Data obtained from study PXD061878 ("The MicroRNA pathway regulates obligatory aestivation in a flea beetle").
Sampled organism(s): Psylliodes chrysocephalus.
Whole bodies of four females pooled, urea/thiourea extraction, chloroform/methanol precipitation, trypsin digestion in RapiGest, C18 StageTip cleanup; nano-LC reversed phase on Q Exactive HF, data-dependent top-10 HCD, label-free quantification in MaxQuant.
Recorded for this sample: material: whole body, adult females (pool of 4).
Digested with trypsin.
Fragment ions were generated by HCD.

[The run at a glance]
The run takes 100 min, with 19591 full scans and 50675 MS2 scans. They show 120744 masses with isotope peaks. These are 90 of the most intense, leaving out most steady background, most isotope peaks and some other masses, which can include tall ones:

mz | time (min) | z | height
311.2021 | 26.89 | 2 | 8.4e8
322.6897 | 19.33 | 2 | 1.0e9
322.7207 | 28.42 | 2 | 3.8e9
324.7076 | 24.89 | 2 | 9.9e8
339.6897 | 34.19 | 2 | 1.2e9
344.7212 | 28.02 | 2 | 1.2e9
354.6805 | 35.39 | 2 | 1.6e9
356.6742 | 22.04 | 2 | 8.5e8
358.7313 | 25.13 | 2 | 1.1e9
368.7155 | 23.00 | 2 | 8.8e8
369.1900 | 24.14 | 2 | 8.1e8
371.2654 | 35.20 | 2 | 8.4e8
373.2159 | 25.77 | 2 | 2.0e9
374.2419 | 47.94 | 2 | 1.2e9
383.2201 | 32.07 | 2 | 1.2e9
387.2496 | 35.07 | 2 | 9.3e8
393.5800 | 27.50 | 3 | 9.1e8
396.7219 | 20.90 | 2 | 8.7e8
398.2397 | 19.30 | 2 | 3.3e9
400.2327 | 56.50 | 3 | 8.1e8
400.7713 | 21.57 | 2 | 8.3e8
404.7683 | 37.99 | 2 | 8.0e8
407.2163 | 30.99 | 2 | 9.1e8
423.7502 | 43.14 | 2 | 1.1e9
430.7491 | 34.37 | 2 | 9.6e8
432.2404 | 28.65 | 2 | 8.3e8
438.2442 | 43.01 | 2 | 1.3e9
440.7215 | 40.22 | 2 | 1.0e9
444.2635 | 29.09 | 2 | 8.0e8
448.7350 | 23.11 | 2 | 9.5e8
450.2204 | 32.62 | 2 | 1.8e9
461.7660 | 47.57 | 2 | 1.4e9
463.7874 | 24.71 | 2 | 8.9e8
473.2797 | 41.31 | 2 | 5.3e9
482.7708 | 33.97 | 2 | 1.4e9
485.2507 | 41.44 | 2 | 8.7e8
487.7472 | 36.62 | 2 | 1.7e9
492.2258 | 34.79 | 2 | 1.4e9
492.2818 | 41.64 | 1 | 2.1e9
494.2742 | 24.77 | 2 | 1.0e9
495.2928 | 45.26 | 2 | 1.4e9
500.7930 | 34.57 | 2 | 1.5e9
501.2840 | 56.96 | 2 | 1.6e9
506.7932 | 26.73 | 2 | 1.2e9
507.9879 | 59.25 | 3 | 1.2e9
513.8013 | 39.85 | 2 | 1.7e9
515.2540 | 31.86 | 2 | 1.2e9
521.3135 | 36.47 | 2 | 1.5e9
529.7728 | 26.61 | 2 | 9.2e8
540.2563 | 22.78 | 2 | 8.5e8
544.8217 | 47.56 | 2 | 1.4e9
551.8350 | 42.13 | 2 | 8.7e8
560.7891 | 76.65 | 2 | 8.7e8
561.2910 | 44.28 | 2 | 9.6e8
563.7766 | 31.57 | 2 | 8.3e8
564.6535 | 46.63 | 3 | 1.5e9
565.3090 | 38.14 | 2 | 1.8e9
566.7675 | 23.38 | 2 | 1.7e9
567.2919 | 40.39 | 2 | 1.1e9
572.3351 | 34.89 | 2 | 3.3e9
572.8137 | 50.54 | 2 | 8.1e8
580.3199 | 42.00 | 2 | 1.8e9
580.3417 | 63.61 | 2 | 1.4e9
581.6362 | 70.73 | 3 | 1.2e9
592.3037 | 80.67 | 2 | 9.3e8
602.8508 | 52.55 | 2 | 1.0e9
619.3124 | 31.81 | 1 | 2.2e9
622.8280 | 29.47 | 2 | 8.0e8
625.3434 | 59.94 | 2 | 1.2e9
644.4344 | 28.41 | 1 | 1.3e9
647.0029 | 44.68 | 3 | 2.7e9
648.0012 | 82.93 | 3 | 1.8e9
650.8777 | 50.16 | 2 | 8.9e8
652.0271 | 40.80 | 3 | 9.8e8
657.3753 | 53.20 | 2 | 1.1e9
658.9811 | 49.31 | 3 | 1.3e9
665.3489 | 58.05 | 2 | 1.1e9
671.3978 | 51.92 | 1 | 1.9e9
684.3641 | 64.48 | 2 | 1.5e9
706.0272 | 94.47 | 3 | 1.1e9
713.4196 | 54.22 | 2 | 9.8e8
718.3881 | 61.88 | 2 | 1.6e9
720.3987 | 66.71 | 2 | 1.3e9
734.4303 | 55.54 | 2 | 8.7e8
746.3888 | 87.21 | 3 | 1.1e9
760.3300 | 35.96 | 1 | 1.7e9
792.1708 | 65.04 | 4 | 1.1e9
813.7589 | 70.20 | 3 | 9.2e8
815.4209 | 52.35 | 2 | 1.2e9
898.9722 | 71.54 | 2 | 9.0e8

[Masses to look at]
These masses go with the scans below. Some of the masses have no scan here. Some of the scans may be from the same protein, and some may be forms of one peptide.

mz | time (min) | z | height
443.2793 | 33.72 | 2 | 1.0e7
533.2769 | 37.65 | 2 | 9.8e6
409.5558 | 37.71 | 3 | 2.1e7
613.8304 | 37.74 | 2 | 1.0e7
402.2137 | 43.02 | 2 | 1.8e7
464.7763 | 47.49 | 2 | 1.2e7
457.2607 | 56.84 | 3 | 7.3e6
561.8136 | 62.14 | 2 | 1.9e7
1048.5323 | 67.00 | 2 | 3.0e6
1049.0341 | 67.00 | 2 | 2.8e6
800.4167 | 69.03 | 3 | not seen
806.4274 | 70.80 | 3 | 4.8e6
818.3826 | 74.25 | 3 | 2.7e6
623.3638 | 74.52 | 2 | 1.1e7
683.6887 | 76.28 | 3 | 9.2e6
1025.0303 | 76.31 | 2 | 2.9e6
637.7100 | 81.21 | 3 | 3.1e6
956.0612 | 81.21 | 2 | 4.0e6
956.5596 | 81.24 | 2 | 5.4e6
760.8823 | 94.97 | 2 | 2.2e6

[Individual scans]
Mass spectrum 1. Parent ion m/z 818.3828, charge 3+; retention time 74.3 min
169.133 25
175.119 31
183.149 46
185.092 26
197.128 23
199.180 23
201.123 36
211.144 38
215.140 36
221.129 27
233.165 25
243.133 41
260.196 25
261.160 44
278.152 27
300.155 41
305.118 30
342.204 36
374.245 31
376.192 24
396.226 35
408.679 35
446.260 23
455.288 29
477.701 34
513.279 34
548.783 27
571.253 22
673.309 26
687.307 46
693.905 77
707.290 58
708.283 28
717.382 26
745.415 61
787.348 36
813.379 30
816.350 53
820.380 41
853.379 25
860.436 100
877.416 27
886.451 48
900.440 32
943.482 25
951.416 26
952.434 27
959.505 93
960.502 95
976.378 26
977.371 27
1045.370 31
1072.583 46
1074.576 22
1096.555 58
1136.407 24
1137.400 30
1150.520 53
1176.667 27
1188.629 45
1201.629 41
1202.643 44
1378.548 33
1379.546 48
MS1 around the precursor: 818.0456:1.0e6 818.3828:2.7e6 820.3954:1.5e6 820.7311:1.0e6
Likeliest peptide: unidentified

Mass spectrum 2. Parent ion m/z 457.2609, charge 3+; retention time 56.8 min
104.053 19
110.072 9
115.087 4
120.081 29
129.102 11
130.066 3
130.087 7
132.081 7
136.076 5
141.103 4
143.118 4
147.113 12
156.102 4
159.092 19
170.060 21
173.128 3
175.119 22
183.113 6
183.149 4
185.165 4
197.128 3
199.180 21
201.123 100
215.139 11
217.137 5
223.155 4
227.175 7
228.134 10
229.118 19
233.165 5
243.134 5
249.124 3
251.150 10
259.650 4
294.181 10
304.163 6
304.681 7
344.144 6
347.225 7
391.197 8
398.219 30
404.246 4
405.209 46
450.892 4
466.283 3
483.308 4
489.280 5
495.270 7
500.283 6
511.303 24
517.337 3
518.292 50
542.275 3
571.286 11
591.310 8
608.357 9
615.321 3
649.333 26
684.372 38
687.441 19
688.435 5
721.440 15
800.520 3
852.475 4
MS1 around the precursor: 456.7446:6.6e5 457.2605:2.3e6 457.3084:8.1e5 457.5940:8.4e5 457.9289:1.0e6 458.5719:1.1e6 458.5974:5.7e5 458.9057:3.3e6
Likeliest peptide: FLHIPLMLTER, probability 99%
Source protein: Signal recognition particle subunit SRP68 (PSYICH_LOCUS7921, A0A9P0CZQ6)
Assignments: y1+ at 175.119, y2+ at 304.163, y3+ at 405.209, y4+ at 518.292, y4++ at 259.650, y5+ at 649.333, b3+ at 398.219, b4+ at 511.303, b5+ at 608.357, b5++ at 304.681, b6+ at 721.440, b7+ at 852.475, y4-H2O+ at 500.283, a2+ at 233.165, a4+ at 483.308, immonium M at 104.053, immonium H at 110.072, immonium F at 120.081

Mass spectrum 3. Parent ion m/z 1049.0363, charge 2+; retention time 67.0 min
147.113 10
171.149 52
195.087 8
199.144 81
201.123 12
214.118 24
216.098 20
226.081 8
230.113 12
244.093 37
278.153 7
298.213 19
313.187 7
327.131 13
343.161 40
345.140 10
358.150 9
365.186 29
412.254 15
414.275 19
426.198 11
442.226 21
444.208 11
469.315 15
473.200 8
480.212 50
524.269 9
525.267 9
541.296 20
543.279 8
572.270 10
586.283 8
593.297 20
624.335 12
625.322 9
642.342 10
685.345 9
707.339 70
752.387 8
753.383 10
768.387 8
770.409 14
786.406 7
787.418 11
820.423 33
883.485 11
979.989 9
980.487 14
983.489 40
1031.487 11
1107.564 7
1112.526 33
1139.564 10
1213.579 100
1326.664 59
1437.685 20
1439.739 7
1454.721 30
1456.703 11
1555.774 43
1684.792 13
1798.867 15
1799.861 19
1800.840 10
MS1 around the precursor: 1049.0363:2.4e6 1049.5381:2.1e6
Likeliest peptide: VVVNETQLTEYINIDSMK with an M+1 precursor, probability 99%
Source protein: Ribosome-recycling factor, mitochondrial (PSYICH_LOCUS2944, A0A9P0G7U2)
Assignments: y1+ at 147.113, y2+ at 278.153, y3+ at 365.186, y4+ at 480.212, y5+ at 593.297, y6+ at 707.339, y7+ at 820.423, y8+ at 983.489, y9+ at 1112.526, y10+ at 1213.579, y11+ at 1326.664, y12+ at 1454.721, y13+ at 1555.774, y14+ at 1684.792, y15+ at 1798.867, b2+ at 199.144, b3+ at 298.213, b4+ at 412.254, b5+ at 541.296, b6+ at 642.342, b7+ at 770.409, b8+ at 883.485, y12-NH3+ at 1437.685, b5-NH3+ at 524.269, b6-H2O+ at 624.335, b6-NH3+ at 625.322, b7-H2O+ at 752.387, b7-NH3+ at 753.383, a2+ at 171.149, internal VN at 214.118, internal NE-CO at 216.098, internal NE-H2O at 226.081, internal TQ at 230.113, internal NE at 244.093, internal VVN at 313.187, internal NET-H2O at 327.131, internal VNE at 343.161, internal NET at 345.140, internal VNET at 444.208, internal NETQ at 473.200, y15+ isotope at 1799.861

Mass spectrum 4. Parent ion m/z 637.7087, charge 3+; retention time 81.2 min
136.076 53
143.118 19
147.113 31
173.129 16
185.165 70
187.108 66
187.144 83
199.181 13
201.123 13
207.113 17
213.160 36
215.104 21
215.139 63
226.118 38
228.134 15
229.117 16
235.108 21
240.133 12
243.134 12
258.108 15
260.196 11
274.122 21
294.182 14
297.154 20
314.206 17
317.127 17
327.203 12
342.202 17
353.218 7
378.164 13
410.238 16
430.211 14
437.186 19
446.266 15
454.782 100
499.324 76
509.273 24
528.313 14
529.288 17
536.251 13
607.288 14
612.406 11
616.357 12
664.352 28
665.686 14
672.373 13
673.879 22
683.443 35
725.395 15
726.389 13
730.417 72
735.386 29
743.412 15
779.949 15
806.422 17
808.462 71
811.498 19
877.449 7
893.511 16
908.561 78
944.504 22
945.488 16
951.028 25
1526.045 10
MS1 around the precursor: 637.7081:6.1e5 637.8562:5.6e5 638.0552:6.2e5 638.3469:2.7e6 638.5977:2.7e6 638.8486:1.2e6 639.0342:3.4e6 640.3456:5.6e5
Likeliest peptide: TIVINMALFPQAIPAALK, probability 99%
Source protein: Ribosome-recycling factor, mitochondrial (PSYICH_LOCUS2944, A0A9P0G7U2)
Assignments: y1+ at 147.113, y2+ at 260.196, y5+ at 499.324, y6+ at 612.406, y7+ at 683.443, y8+ at 811.498, y9+ at 908.561, y9++ at 454.782, y10++ at 528.313, b2+ at 215.139, b3+ at 314.206, b6+ at 672.373, b7+ at 743.412, y9-NH3++ at 446.266, b7-H2O+ at 725.395, b7-NH3+ at 726.389, a2+ at 187.144, internal PAA at 240.133, internal PQA at 297.154, internal NMA at 317.127, internal VIN at 327.203, internal AIPA at 353.218, internal PQAI at 410.238, internal INMA at 430.211

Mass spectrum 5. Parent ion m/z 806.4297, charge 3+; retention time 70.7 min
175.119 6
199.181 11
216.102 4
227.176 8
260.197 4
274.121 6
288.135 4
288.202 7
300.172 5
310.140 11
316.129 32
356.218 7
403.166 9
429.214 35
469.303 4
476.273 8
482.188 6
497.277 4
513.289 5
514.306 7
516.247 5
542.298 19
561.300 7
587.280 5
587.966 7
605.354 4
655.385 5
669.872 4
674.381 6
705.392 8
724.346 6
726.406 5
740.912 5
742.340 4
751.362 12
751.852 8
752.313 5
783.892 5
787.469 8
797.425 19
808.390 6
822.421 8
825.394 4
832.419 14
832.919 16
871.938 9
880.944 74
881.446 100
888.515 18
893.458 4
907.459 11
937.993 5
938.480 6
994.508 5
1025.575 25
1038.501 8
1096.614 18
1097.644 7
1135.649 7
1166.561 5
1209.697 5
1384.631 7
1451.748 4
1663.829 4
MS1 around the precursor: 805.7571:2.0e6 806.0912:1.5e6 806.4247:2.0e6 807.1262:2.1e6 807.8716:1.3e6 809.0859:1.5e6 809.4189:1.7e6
Likeliest peptide: no confident match

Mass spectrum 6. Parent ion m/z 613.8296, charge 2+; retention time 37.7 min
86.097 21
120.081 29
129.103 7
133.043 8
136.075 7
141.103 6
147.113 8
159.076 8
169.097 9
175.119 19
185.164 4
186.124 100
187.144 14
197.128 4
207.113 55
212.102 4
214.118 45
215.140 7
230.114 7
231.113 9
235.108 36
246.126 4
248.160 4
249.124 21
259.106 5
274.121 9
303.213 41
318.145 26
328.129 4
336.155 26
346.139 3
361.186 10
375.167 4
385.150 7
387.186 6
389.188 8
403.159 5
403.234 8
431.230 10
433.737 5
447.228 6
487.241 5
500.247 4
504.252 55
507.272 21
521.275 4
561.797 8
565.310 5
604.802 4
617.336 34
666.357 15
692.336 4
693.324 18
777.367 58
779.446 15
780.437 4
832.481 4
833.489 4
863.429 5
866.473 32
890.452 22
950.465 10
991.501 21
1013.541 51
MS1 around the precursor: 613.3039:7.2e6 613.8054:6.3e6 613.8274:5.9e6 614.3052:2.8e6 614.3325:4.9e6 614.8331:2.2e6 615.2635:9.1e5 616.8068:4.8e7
Likeliest peptide: NVFSLTFDKR, probability 99%
Source protein: Lysosome-associated membrane glycoprotein 5 (PSYICH_LOCUS962, A0A9P0CIU5)
Assignments: y1+ at 175.119, y2+ at 303.213, y4+ at 565.310, y5+ at 666.357, y6+ at 779.446, y7+ at 866.473, y7++ at 433.737, y8+ at 1013.541, y8++ at 507.272, b2+ at 214.118, b3+ at 361.186, a2+ at 186.124, immonium L/I at 86.097, immonium F at 120.081
Further peaks fit a co-eluting peptide: SFTLC(cam)IGSNAR/2 at m/z 613.30, with b2+ at 235.108, b3+ at 336.155, y4+ at 447.228, y5+ at 504.252, y6+ at 617.336, y7+ at 777.367, y8+ at 890.452, y9+ at 991.501

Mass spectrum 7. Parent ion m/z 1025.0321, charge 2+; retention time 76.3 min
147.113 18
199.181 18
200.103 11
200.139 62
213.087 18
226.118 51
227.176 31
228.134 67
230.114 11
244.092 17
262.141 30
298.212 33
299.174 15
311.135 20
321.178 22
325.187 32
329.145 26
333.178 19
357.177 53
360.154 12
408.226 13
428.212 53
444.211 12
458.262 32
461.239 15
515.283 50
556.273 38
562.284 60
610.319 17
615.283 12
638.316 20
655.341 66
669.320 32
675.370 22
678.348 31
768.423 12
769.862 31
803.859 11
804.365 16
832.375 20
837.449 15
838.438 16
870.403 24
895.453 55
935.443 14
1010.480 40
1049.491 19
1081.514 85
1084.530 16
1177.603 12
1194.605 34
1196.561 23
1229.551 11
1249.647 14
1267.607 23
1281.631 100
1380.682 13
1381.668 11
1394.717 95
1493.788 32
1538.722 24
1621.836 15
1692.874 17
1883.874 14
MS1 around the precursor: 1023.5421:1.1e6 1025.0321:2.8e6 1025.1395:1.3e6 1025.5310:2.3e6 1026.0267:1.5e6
Likeliest peptide: NIEAQVISIADGYITQGEK, probability 99%
Source protein: Ribosome-recycling factor, mitochondrial (PSYICH_LOCUS2944, A0A9P0G7U2)
Assignments: y1+ at 147.113, y3+ at 333.178, y4+ at 461.239, y5+ at 562.284, y6+ at 675.370, y7+ at 838.438, y8+ at 895.453, y9+ at 1010.480, y10+ at 1081.514, y11+ at 1194.605, y12+ at 1281.631, y13+ at 1394.717, y14+ at 1493.788, y15+ at 1621.836, y16+ at 1692.874, b2+ at 228.134, b3+ at 357.177, b4+ at 428.212, b5+ at 556.273, b6+ at 655.341, b7+ at 768.423, y4-NH3+ at 444.211, b6-NH3+ at 638.316, b8-H2O+ at 837.449, a2+ at 200.139, internal AQ at 200.103, internal TQ at 230.114, internal ADG at 244.092, internal AQV at 299.174, internal EAQ-H2O at 311.135, internal EAQ at 329.145

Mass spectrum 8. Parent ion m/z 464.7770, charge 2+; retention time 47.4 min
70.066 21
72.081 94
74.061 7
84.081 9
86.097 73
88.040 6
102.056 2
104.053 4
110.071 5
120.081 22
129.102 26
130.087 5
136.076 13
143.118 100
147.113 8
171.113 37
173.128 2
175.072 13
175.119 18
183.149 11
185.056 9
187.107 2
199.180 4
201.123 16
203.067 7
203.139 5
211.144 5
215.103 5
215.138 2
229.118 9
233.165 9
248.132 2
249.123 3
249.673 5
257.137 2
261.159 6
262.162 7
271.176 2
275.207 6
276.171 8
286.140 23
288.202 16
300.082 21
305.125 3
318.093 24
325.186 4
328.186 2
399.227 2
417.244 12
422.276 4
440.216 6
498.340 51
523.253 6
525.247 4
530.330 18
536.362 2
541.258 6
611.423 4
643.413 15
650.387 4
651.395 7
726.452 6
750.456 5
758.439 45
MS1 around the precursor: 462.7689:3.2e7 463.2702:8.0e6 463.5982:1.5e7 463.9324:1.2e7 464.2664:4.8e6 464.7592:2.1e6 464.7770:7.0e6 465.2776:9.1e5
Likeliest peptide: AVDLLELR, probability 99%
Source protein: Signal recognition particle subunit SRP68 (PSYICH_LOCUS7921, A0A9P0CZQ6)
Assignments: y1+ at 175.119, y2+ at 288.202, y3+ at 417.244, y4+ at 530.330, y5+ at 643.413, y6+ at 758.439, b2+ at 171.113, b3+ at 286.140, b4+ at 399.227, y2-NH3+ at 271.176, a2+ at 143.118, internal VD-CO at 187.107, internal DL-CO at 201.123, internal VD at 215.103, internal DL at 229.118, internal VDL at 328.186, immonium V at 72.081, immonium L/I at 86.097, immonium D at 88.040, immonium E at 102.056

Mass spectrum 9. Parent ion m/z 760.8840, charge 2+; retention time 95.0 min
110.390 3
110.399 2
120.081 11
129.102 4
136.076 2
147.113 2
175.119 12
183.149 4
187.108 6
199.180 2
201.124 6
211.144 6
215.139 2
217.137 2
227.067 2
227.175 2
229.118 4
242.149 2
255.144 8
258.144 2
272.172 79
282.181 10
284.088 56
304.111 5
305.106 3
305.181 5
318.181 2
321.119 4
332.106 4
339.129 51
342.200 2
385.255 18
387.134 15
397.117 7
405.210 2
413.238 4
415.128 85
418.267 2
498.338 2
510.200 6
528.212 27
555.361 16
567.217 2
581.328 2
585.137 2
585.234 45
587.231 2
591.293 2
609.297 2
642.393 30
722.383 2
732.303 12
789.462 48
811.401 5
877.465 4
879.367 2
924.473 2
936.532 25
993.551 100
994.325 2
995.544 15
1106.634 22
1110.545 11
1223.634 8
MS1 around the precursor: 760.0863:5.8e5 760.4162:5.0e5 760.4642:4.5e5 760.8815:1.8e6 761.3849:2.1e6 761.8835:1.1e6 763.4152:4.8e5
Likeliest peptide: EN(-nh3)GMLGFFSGLIPR, probability 70% / none of these, probability 30%
Source protein: Mitochondrial carrier-like protein 2 (PSYICH_LOCUS2325, A0A9P0CFD0), if the peptide is right
Assignments: y1+ at 175.119, y2+ at 272.172, y3+ at 385.255, y4+ at 498.338, y5+ at 555.361, y6+ at 642.393, y7+ at 789.462, y8+ at 936.532, y9+ at 993.551, y10+ at 1106.634, b2+ at 227.067, b3+ at 284.088, b4+ at 415.128, b5+ at 528.212, b6+ at 585.234, b7+ at 732.303, b8+ at 879.367, y2-NH3+ at 255.144, b4-H2O+ at 397.117, b5-H2O+ at 510.200, a4+ at 387.134, internal IP-CO at 183.149, internal LI-CO at 199.180, internal IP at 211.144, internal LI at 227.175, internal SGL at 258.144, internal LGF at 318.181, internal FSGL at 405.210, immonium F at 120.081

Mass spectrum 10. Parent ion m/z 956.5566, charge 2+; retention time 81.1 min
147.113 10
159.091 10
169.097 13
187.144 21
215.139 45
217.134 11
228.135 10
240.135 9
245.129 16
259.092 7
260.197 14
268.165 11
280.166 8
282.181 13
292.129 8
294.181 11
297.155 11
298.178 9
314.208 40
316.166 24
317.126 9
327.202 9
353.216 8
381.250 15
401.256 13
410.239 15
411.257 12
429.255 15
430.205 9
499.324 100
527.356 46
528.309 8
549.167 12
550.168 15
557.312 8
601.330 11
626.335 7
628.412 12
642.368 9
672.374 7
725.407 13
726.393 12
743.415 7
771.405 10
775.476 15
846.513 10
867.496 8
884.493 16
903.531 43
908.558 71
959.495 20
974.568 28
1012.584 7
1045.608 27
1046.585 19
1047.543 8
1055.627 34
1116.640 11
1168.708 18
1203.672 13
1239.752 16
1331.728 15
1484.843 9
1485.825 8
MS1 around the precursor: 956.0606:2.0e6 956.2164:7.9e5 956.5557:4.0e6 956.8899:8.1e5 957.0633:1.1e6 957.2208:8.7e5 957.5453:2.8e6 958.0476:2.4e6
Likeliest peptide: TIVINMALFPQAIPAALK with an M+1 precursor, probability 90%
Source protein: Ribosome-recycling factor, mitochondrial (PSYICH_LOCUS2944, A0A9P0G7U2)
Assignments: y1+ at 147.113, y2+ at 260.197, y5+ at 499.324, y9+ at 908.558, y10+ at 1055.627, y11+ at 1168.708, y12+ at 1239.752, y14+ at 1484.843, b2+ at 215.139, b3+ at 314.208, b6+ at 672.374, b7+ at 743.415, b7-H2O+ at 725.407, b7-NH3+ at 726.393, a2+ at 187.144, internal PAA at 240.135, internal AIP at 282.181, internal PQA at 297.155, internal NMA at 317.126, internal VIN at 327.202, internal AIPA at 353.216, internal PQAI at 410.239

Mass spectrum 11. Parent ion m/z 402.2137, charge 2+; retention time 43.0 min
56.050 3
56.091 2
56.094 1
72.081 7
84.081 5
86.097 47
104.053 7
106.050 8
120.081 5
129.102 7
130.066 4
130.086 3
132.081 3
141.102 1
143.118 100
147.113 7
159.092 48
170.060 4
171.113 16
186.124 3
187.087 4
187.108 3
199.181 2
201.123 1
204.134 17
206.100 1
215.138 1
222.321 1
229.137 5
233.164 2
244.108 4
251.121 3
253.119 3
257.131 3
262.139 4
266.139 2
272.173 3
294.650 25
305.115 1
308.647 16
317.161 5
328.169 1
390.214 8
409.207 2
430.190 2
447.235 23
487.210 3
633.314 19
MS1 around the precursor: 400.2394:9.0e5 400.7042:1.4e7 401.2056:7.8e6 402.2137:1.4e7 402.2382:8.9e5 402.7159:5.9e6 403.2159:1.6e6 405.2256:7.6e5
Likeliest peptide: GLWGWGK, probability 98%
Source protein: Signal recognition particle subunit SRP68 (PSYICH_LOCUS7921, A0A9P0CZQ6)
Assignments: y1+ at 147.113, y2+ at 204.134, y3+ at 390.214, y4+ at 447.235, y5+ at 633.314, y5++ at 317.161, b2+ at 171.113, y1-H2O+ at 129.102, y1-NH3+ at 130.086, y2-H2O+ at 186.124, y2-NH3+ at 187.108, y5-NH3++ at 308.647, a2+ at 143.118, internal WG at 244.108, internal WGW at 430.190, internal WGWG at 487.210, immonium K-NH3 at 84.081, immonium L/I at 86.097, immonium W at 159.092

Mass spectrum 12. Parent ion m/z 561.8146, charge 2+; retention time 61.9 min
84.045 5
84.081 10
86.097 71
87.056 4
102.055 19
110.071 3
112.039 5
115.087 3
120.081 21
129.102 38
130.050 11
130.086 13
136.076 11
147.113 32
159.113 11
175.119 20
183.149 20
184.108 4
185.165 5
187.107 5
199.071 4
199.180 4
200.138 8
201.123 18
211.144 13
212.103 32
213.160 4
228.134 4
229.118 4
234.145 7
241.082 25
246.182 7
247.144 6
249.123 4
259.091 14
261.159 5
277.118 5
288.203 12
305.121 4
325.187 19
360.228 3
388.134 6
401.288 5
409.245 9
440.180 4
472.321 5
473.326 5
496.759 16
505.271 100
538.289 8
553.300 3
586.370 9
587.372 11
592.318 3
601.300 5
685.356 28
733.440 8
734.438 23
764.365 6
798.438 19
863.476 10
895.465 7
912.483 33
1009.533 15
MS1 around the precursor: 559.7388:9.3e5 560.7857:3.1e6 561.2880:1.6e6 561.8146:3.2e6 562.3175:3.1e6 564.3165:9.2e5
Likeliest peptide: LPNIFEYVK, probability 99%
Source protein: Mitochondrial carrier-like protein 2 (PSYICH_LOCUS2325, A0A9P0CFD0)
Assignments: y1+ at 147.113, y2+ at 246.182, y3+ at 409.245, y4+ at 538.289, y5+ at 685.356, y6+ at 798.438, y7+ at 912.483, y8+ at 1009.533, y8++ at 505.271, b2+ at 211.144, b3+ at 325.187, y1-H2O+ at 129.102, y1-NH3+ at 130.086, y8-NH3++ at 496.759, a2+ at 183.149, precursor-NH3++ at 553.300, internal PN-CO at 184.108, internal NI-CO at 200.138, internal PN at 212.103, internal NI at 228.134, internal FE-CO at 249.123, internal IF at 261.159, internal FE at 277.118, internal FEY at 440.180, internal PNIFE at 601.300, internal PNIFEY at 764.365, immonium E-H2O at 84.045, immonium K-NH3 at 84.081, immonium L/I at 86.097, immonium N at 87.056, immonium E at 102.055, immonium F at 120.081, immonium Y at 136.076

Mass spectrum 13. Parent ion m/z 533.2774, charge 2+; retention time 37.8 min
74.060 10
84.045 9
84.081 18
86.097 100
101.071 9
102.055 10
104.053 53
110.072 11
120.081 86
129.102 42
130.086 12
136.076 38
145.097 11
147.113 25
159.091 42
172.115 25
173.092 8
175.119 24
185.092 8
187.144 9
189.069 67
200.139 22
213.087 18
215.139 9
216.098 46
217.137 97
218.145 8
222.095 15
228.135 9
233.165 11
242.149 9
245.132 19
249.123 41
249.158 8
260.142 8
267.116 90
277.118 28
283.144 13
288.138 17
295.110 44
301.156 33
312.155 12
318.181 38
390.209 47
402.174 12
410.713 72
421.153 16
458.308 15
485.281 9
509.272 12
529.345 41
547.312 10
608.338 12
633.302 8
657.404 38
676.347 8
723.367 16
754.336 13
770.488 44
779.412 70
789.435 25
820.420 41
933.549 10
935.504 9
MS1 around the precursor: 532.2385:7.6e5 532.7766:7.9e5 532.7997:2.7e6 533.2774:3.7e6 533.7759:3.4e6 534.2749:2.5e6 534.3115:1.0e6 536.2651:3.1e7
Likeliest peptide: MLPDVSFQK with an M+1 precursor, probability 85% / FELESIEAK, probability 10%
Assignments (first sequence): y1+ at 147.113, y4+ at 509.272, y5+ at 608.338, y6+ at 723.367, y7+ at 820.420, y7++ at 410.713, b2+ at 245.132, y1-H2O+ at 129.102, y1-NH3+ at 130.086, a2+ at 217.137, internal PDV at 312.155, immonium Q-NH3 at 84.045, immonium K-NH3 at 84.081, immonium L/I at 86.097, immonium Q at 101.071, immonium M at 104.053, immonium F at 120.081

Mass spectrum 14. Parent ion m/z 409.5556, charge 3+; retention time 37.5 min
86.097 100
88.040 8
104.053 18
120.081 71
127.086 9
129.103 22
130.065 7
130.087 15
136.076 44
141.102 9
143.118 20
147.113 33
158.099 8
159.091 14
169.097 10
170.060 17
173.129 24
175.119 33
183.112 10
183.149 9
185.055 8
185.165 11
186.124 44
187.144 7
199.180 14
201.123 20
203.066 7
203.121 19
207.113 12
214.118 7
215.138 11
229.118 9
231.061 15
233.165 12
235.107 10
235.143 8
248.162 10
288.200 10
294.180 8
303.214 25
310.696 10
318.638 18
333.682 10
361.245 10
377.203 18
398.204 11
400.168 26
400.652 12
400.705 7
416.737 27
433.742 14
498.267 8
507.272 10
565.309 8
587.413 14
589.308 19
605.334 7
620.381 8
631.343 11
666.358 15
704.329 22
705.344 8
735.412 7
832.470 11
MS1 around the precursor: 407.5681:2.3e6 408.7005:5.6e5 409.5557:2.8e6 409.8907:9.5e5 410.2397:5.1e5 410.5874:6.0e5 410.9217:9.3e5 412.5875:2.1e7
The same neutral mass as scan 6, in a different charge state and at about the same time. Shared peaks include scan 6's b2+, y1+, y2+, y4+, y5+, y7++ and y8++.
Likeliest peptide: NVFSLTFDKR, probability 99%
Source protein: Lysosome-associated membrane glycoprotein 5 (PSYICH_LOCUS962, A0A9P0CIU5)
Assignments: y1+ at 175.119, y2+ at 303.214, y4+ at 565.309, y5+ at 666.358, y5++ at 333.682, y7++ at 433.742, y8++ at 507.272, b2+ at 214.118, y8-H2O++ at 498.267, a2+ at 186.124, immonium L/I at 86.097, immonium D at 88.040, immonium F at 120.081

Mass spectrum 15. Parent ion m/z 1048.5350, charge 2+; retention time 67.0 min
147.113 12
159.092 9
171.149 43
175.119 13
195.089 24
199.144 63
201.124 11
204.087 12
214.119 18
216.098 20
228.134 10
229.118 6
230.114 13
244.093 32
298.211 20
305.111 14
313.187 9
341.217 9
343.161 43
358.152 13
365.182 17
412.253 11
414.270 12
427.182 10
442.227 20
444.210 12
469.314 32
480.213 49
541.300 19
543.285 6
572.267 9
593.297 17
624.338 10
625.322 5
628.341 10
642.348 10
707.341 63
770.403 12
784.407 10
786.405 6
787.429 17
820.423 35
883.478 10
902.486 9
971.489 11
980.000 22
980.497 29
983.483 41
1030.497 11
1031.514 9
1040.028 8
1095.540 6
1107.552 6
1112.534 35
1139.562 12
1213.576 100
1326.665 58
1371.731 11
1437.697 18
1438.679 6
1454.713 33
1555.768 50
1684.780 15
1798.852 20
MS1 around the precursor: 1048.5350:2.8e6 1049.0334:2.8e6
Likeliest peptide: VVVNETQLTEYINIDSMK, probability 99%
Source protein: Ribosome-recycling factor, mitochondrial (PSYICH_LOCUS2944, A0A9P0G7U2)
Assignments: y1+ at 147.113, y3+ at 365.182, y4+ at 480.213, y5+ at 593.297, y6+ at 707.341, y7+ at 820.423, y8+ at 983.483, y9+ at 1112.534, y10+ at 1213.576, y11+ at 1326.665, y12+ at 1454.713, y13+ at 1555.768, y14+ at 1684.780, y15+ at 1798.852, b2+ at 199.144, b3+ at 298.211, b4+ at 412.253, b5+ at 541.300, b6+ at 642.348, b7+ at 770.403, b8+ at 883.478, y12-NH3+ at 1437.697, b6-H2O+ at 624.338, b6-NH3+ at 625.322, b12-H2O+ at 1371.731, a2+ at 171.149, precursor-NH3++ at 1040.028, internal ID-CO at 201.124, internal VN at 214.119, internal NE-CO at 216.098, internal IN at 228.134, internal ID at 229.118, internal TQ at 230.114, internal NE at 244.093, internal VVN at 313.187, internal INI at 341.217, internal VNE at 343.161, internal VVNE at 442.227, internal VNET at 444.210

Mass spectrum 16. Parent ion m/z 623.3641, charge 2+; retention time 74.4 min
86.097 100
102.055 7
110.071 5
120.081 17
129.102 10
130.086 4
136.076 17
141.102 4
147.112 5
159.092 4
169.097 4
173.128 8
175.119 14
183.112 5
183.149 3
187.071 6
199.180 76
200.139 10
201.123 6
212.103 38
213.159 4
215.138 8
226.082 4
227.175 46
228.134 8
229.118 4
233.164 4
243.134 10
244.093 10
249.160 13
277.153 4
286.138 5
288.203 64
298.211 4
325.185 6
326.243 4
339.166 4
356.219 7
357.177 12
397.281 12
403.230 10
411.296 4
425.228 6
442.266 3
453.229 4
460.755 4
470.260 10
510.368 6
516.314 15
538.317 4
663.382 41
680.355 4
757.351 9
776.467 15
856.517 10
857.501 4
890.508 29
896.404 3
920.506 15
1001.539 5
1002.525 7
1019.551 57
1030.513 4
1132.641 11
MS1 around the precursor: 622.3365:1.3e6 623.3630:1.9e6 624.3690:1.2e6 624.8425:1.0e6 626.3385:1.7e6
Likeliest peptide: ILENLFIDLR, probability 99%
Source protein: Signal recognition particle subunit SRP68 (PSYICH_LOCUS7921, A0A9P0CZQ6)
Assignments: y1+ at 175.119, y2+ at 288.203, y3+ at 403.230, y4+ at 516.314, y5+ at 663.382, y6+ at 776.467, y7+ at 890.508, y8+ at 1019.551, y9+ at 1132.641, b2+ at 227.175, b3+ at 356.219, b4+ at 470.260, y8-H2O+ at 1001.539, y8-NH3+ at 1002.525, b4-NH3+ at 453.229, a2+ at 199.180, a4+ at 442.266, internal NL-CO at 200.139, internal ID-CO at 201.123, internal LE-CO at 215.138, internal EN-H2O at 226.082, internal NL at 228.134, internal ID at 229.118, internal LE at 243.134, internal EN at 244.093, internal LEN-H2O at 339.166, internal LEN at 357.177, immonium L/I at 86.097, immonium E at 102.055, immonium F at 120.081

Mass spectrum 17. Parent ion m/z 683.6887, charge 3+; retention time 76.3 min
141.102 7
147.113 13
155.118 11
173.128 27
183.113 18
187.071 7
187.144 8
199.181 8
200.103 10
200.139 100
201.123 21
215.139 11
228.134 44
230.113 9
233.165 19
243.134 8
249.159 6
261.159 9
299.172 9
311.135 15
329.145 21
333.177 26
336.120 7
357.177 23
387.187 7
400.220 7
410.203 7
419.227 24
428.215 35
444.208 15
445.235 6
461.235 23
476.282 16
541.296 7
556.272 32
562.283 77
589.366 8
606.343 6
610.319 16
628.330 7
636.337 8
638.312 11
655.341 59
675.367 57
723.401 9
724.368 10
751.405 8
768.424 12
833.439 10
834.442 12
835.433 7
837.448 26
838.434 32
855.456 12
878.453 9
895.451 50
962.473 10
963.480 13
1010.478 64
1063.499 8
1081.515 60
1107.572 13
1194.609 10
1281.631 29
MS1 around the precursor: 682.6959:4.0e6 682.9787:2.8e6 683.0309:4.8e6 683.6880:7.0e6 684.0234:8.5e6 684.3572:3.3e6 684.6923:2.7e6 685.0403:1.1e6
The same neutral mass as scan 7, in a different charge state and at about the same time. Recurring here: that scan's y5+, y6+, y7+, y8+, y9+, y10+, y11+ and y12+.
Likeliest peptide: NIEAQVISIADGYITQGEK, probability 99%
Source protein: Ribosome-recycling factor, mitochondrial (PSYICH_LOCUS2944, A0A9P0G7U2)
Assignments: y1+ at 147.113, y3+ at 333.177, y4+ at 461.235, y5+ at 562.283, y6+ at 675.367, y7+ at 838.434, y8+ at 895.451, y9+ at 1010.478, y10+ at 1081.515, y11+ at 1194.609, y12+ at 1281.631, b2+ at 228.134, b3+ at 357.177, b4+ at 428.215, b5+ at 556.272, b6+ at 655.341, b7+ at 768.424, b8+ at 855.456, y4-NH3+ at 444.208, y10-H2O+ at 1063.499, b4-H2O+ at 410.203, b6-NH3+ at 638.312, b7-NH3+ at 751.405, b8-H2O+ at 837.448, a2+ at 200.139, a4+ at 400.220, internal IS-CO at 173.128, internal IS-H2O at 183.113, internal AD at 187.071, internal IT-CO at 187.144, internal AQ at 200.103, internal IS at 201.123, internal IT at 215.139, internal TQ at 230.113, internal IE at 243.134, internal AQV at 299.172, internal EAQ-H2O at 311.135, internal EAQ at 329.145, internal DGY at 336.120, internal SIAD at 387.187

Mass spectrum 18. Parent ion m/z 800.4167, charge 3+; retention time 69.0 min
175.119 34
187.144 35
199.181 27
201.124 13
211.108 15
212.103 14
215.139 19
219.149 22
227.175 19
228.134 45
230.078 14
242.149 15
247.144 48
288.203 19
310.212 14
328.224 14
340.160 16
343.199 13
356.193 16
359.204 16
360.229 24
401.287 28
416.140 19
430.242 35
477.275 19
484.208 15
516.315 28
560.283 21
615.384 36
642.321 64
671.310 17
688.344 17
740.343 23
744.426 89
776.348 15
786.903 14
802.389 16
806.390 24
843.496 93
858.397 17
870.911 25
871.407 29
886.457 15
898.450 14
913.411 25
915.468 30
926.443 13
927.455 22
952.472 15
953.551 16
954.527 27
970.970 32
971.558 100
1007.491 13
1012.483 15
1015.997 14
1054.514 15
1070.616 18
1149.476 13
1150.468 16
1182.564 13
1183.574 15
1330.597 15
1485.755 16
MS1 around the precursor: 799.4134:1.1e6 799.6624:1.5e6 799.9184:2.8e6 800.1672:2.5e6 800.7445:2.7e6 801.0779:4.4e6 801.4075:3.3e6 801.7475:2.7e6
Likeliest peptide: VFLVSIEGLNDSLVHAEDSQAR, probability 90%
Source protein: Signal recognition particle subunit SRP68 (PSYICH_LOCUS7921, A0A9P0CZQ6)
Assignments: y1+ at 175.119, y7+ at 776.348, y8+ at 913.411, y9+ at 1012.483, y15++ at 806.390, y16++ at 870.911, y17++ at 927.455, y18++ at 970.970, b2+ at 247.144, b3+ at 360.229, a2+ at 219.149, y16++ isotope at 871.407

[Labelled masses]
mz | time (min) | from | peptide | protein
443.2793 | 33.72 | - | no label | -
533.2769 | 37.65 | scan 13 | MLPDVSFQK with an M+1 precursor | -
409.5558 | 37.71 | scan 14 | NVFSLTFDKR | Lysosome-associated membrane glycoprotein 5 (A0A9P0CIU5)
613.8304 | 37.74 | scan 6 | NVFSLTFDKR | Lysosome-associated membrane glycoprotein 5 (A0A9P0CIU5)
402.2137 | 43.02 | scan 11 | GLWGWGK | Signal recognition particle subunit SRP68 (A0A9P0CZQ6)
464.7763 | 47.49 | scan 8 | AVDLLELR | Signal recognition particle subunit SRP68 (A0A9P0CZQ6)
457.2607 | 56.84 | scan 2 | FLHIPLMLTER | Signal recognition particle subunit SRP68 (A0A9P0CZQ6)
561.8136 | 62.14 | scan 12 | LPNIFEYVK | Mitochondrial carrier-like protein 2 (A0A9P0CFD0)
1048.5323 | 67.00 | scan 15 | VVVNETQLTEYINIDSMK | Ribosome-recycling factor, mitochondrial (A0A9P0G7U2)
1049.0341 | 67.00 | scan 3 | VVVNETQLTEYINIDSMK with an M+1 precursor | Ribosome-recycling factor, mitochondrial (A0A9P0G7U2)
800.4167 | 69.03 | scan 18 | VFLVSIEGLNDSLVHAEDSQAR | Signal recognition particle subunit SRP68 (A0A9P0CZQ6)
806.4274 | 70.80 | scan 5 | no label | -
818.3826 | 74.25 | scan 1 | no label | -
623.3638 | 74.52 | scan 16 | ILENLFIDLR | Signal recognition particle subunit SRP68 (A0A9P0CZQ6)
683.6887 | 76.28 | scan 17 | NIEAQVISIADGYITQGEK | Ribosome-recycling factor, mitochondrial (A0A9P0G7U2)
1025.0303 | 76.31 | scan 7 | NIEAQVISIADGYITQGEK | Ribosome-recycling factor, mitochondrial (A0A9P0G7U2)
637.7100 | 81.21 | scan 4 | TIVINMALFPQAIPAALK | Ribosome-recycling factor, mitochondrial (A0A9P0G7U2)
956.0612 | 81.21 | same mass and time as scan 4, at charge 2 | TIVINMALFPQAIPAALK | Ribosome-recycling factor, mitochondrial (A0A9P0G7U2)
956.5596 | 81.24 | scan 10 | TIVINMALFPQAIPAALK with an M+1 precursor | Ribosome-recycling factor, mitochondrial (A0A9P0G7U2)
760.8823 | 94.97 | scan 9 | EN(-nh3)GMLGFFSGLIPR (uncertain) | Mitochondrial carrier-like protein 2 (A0A9P0CFD0), if the peptide is right

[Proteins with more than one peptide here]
- Scans 2, 8, 11, 16 and 18: 5 peptides of Signal recognition particle subunit SRP68 (PSYICH_LOCUS7921, A0A9P0CZQ6). These scans cover residues 97-107, 230-237, 279-300, 303-312 and 566-572 of its 572 residues.
- Scans 3, 4, 7, 10, 15 and 17: 3 peptides of Ribosome-recycling factor, mitochondrial (PSYICH_LOCUS2944, A0A9P0G7U2). These scans cover residues 73-90, 144-161 and 233-251 of its 264 residues.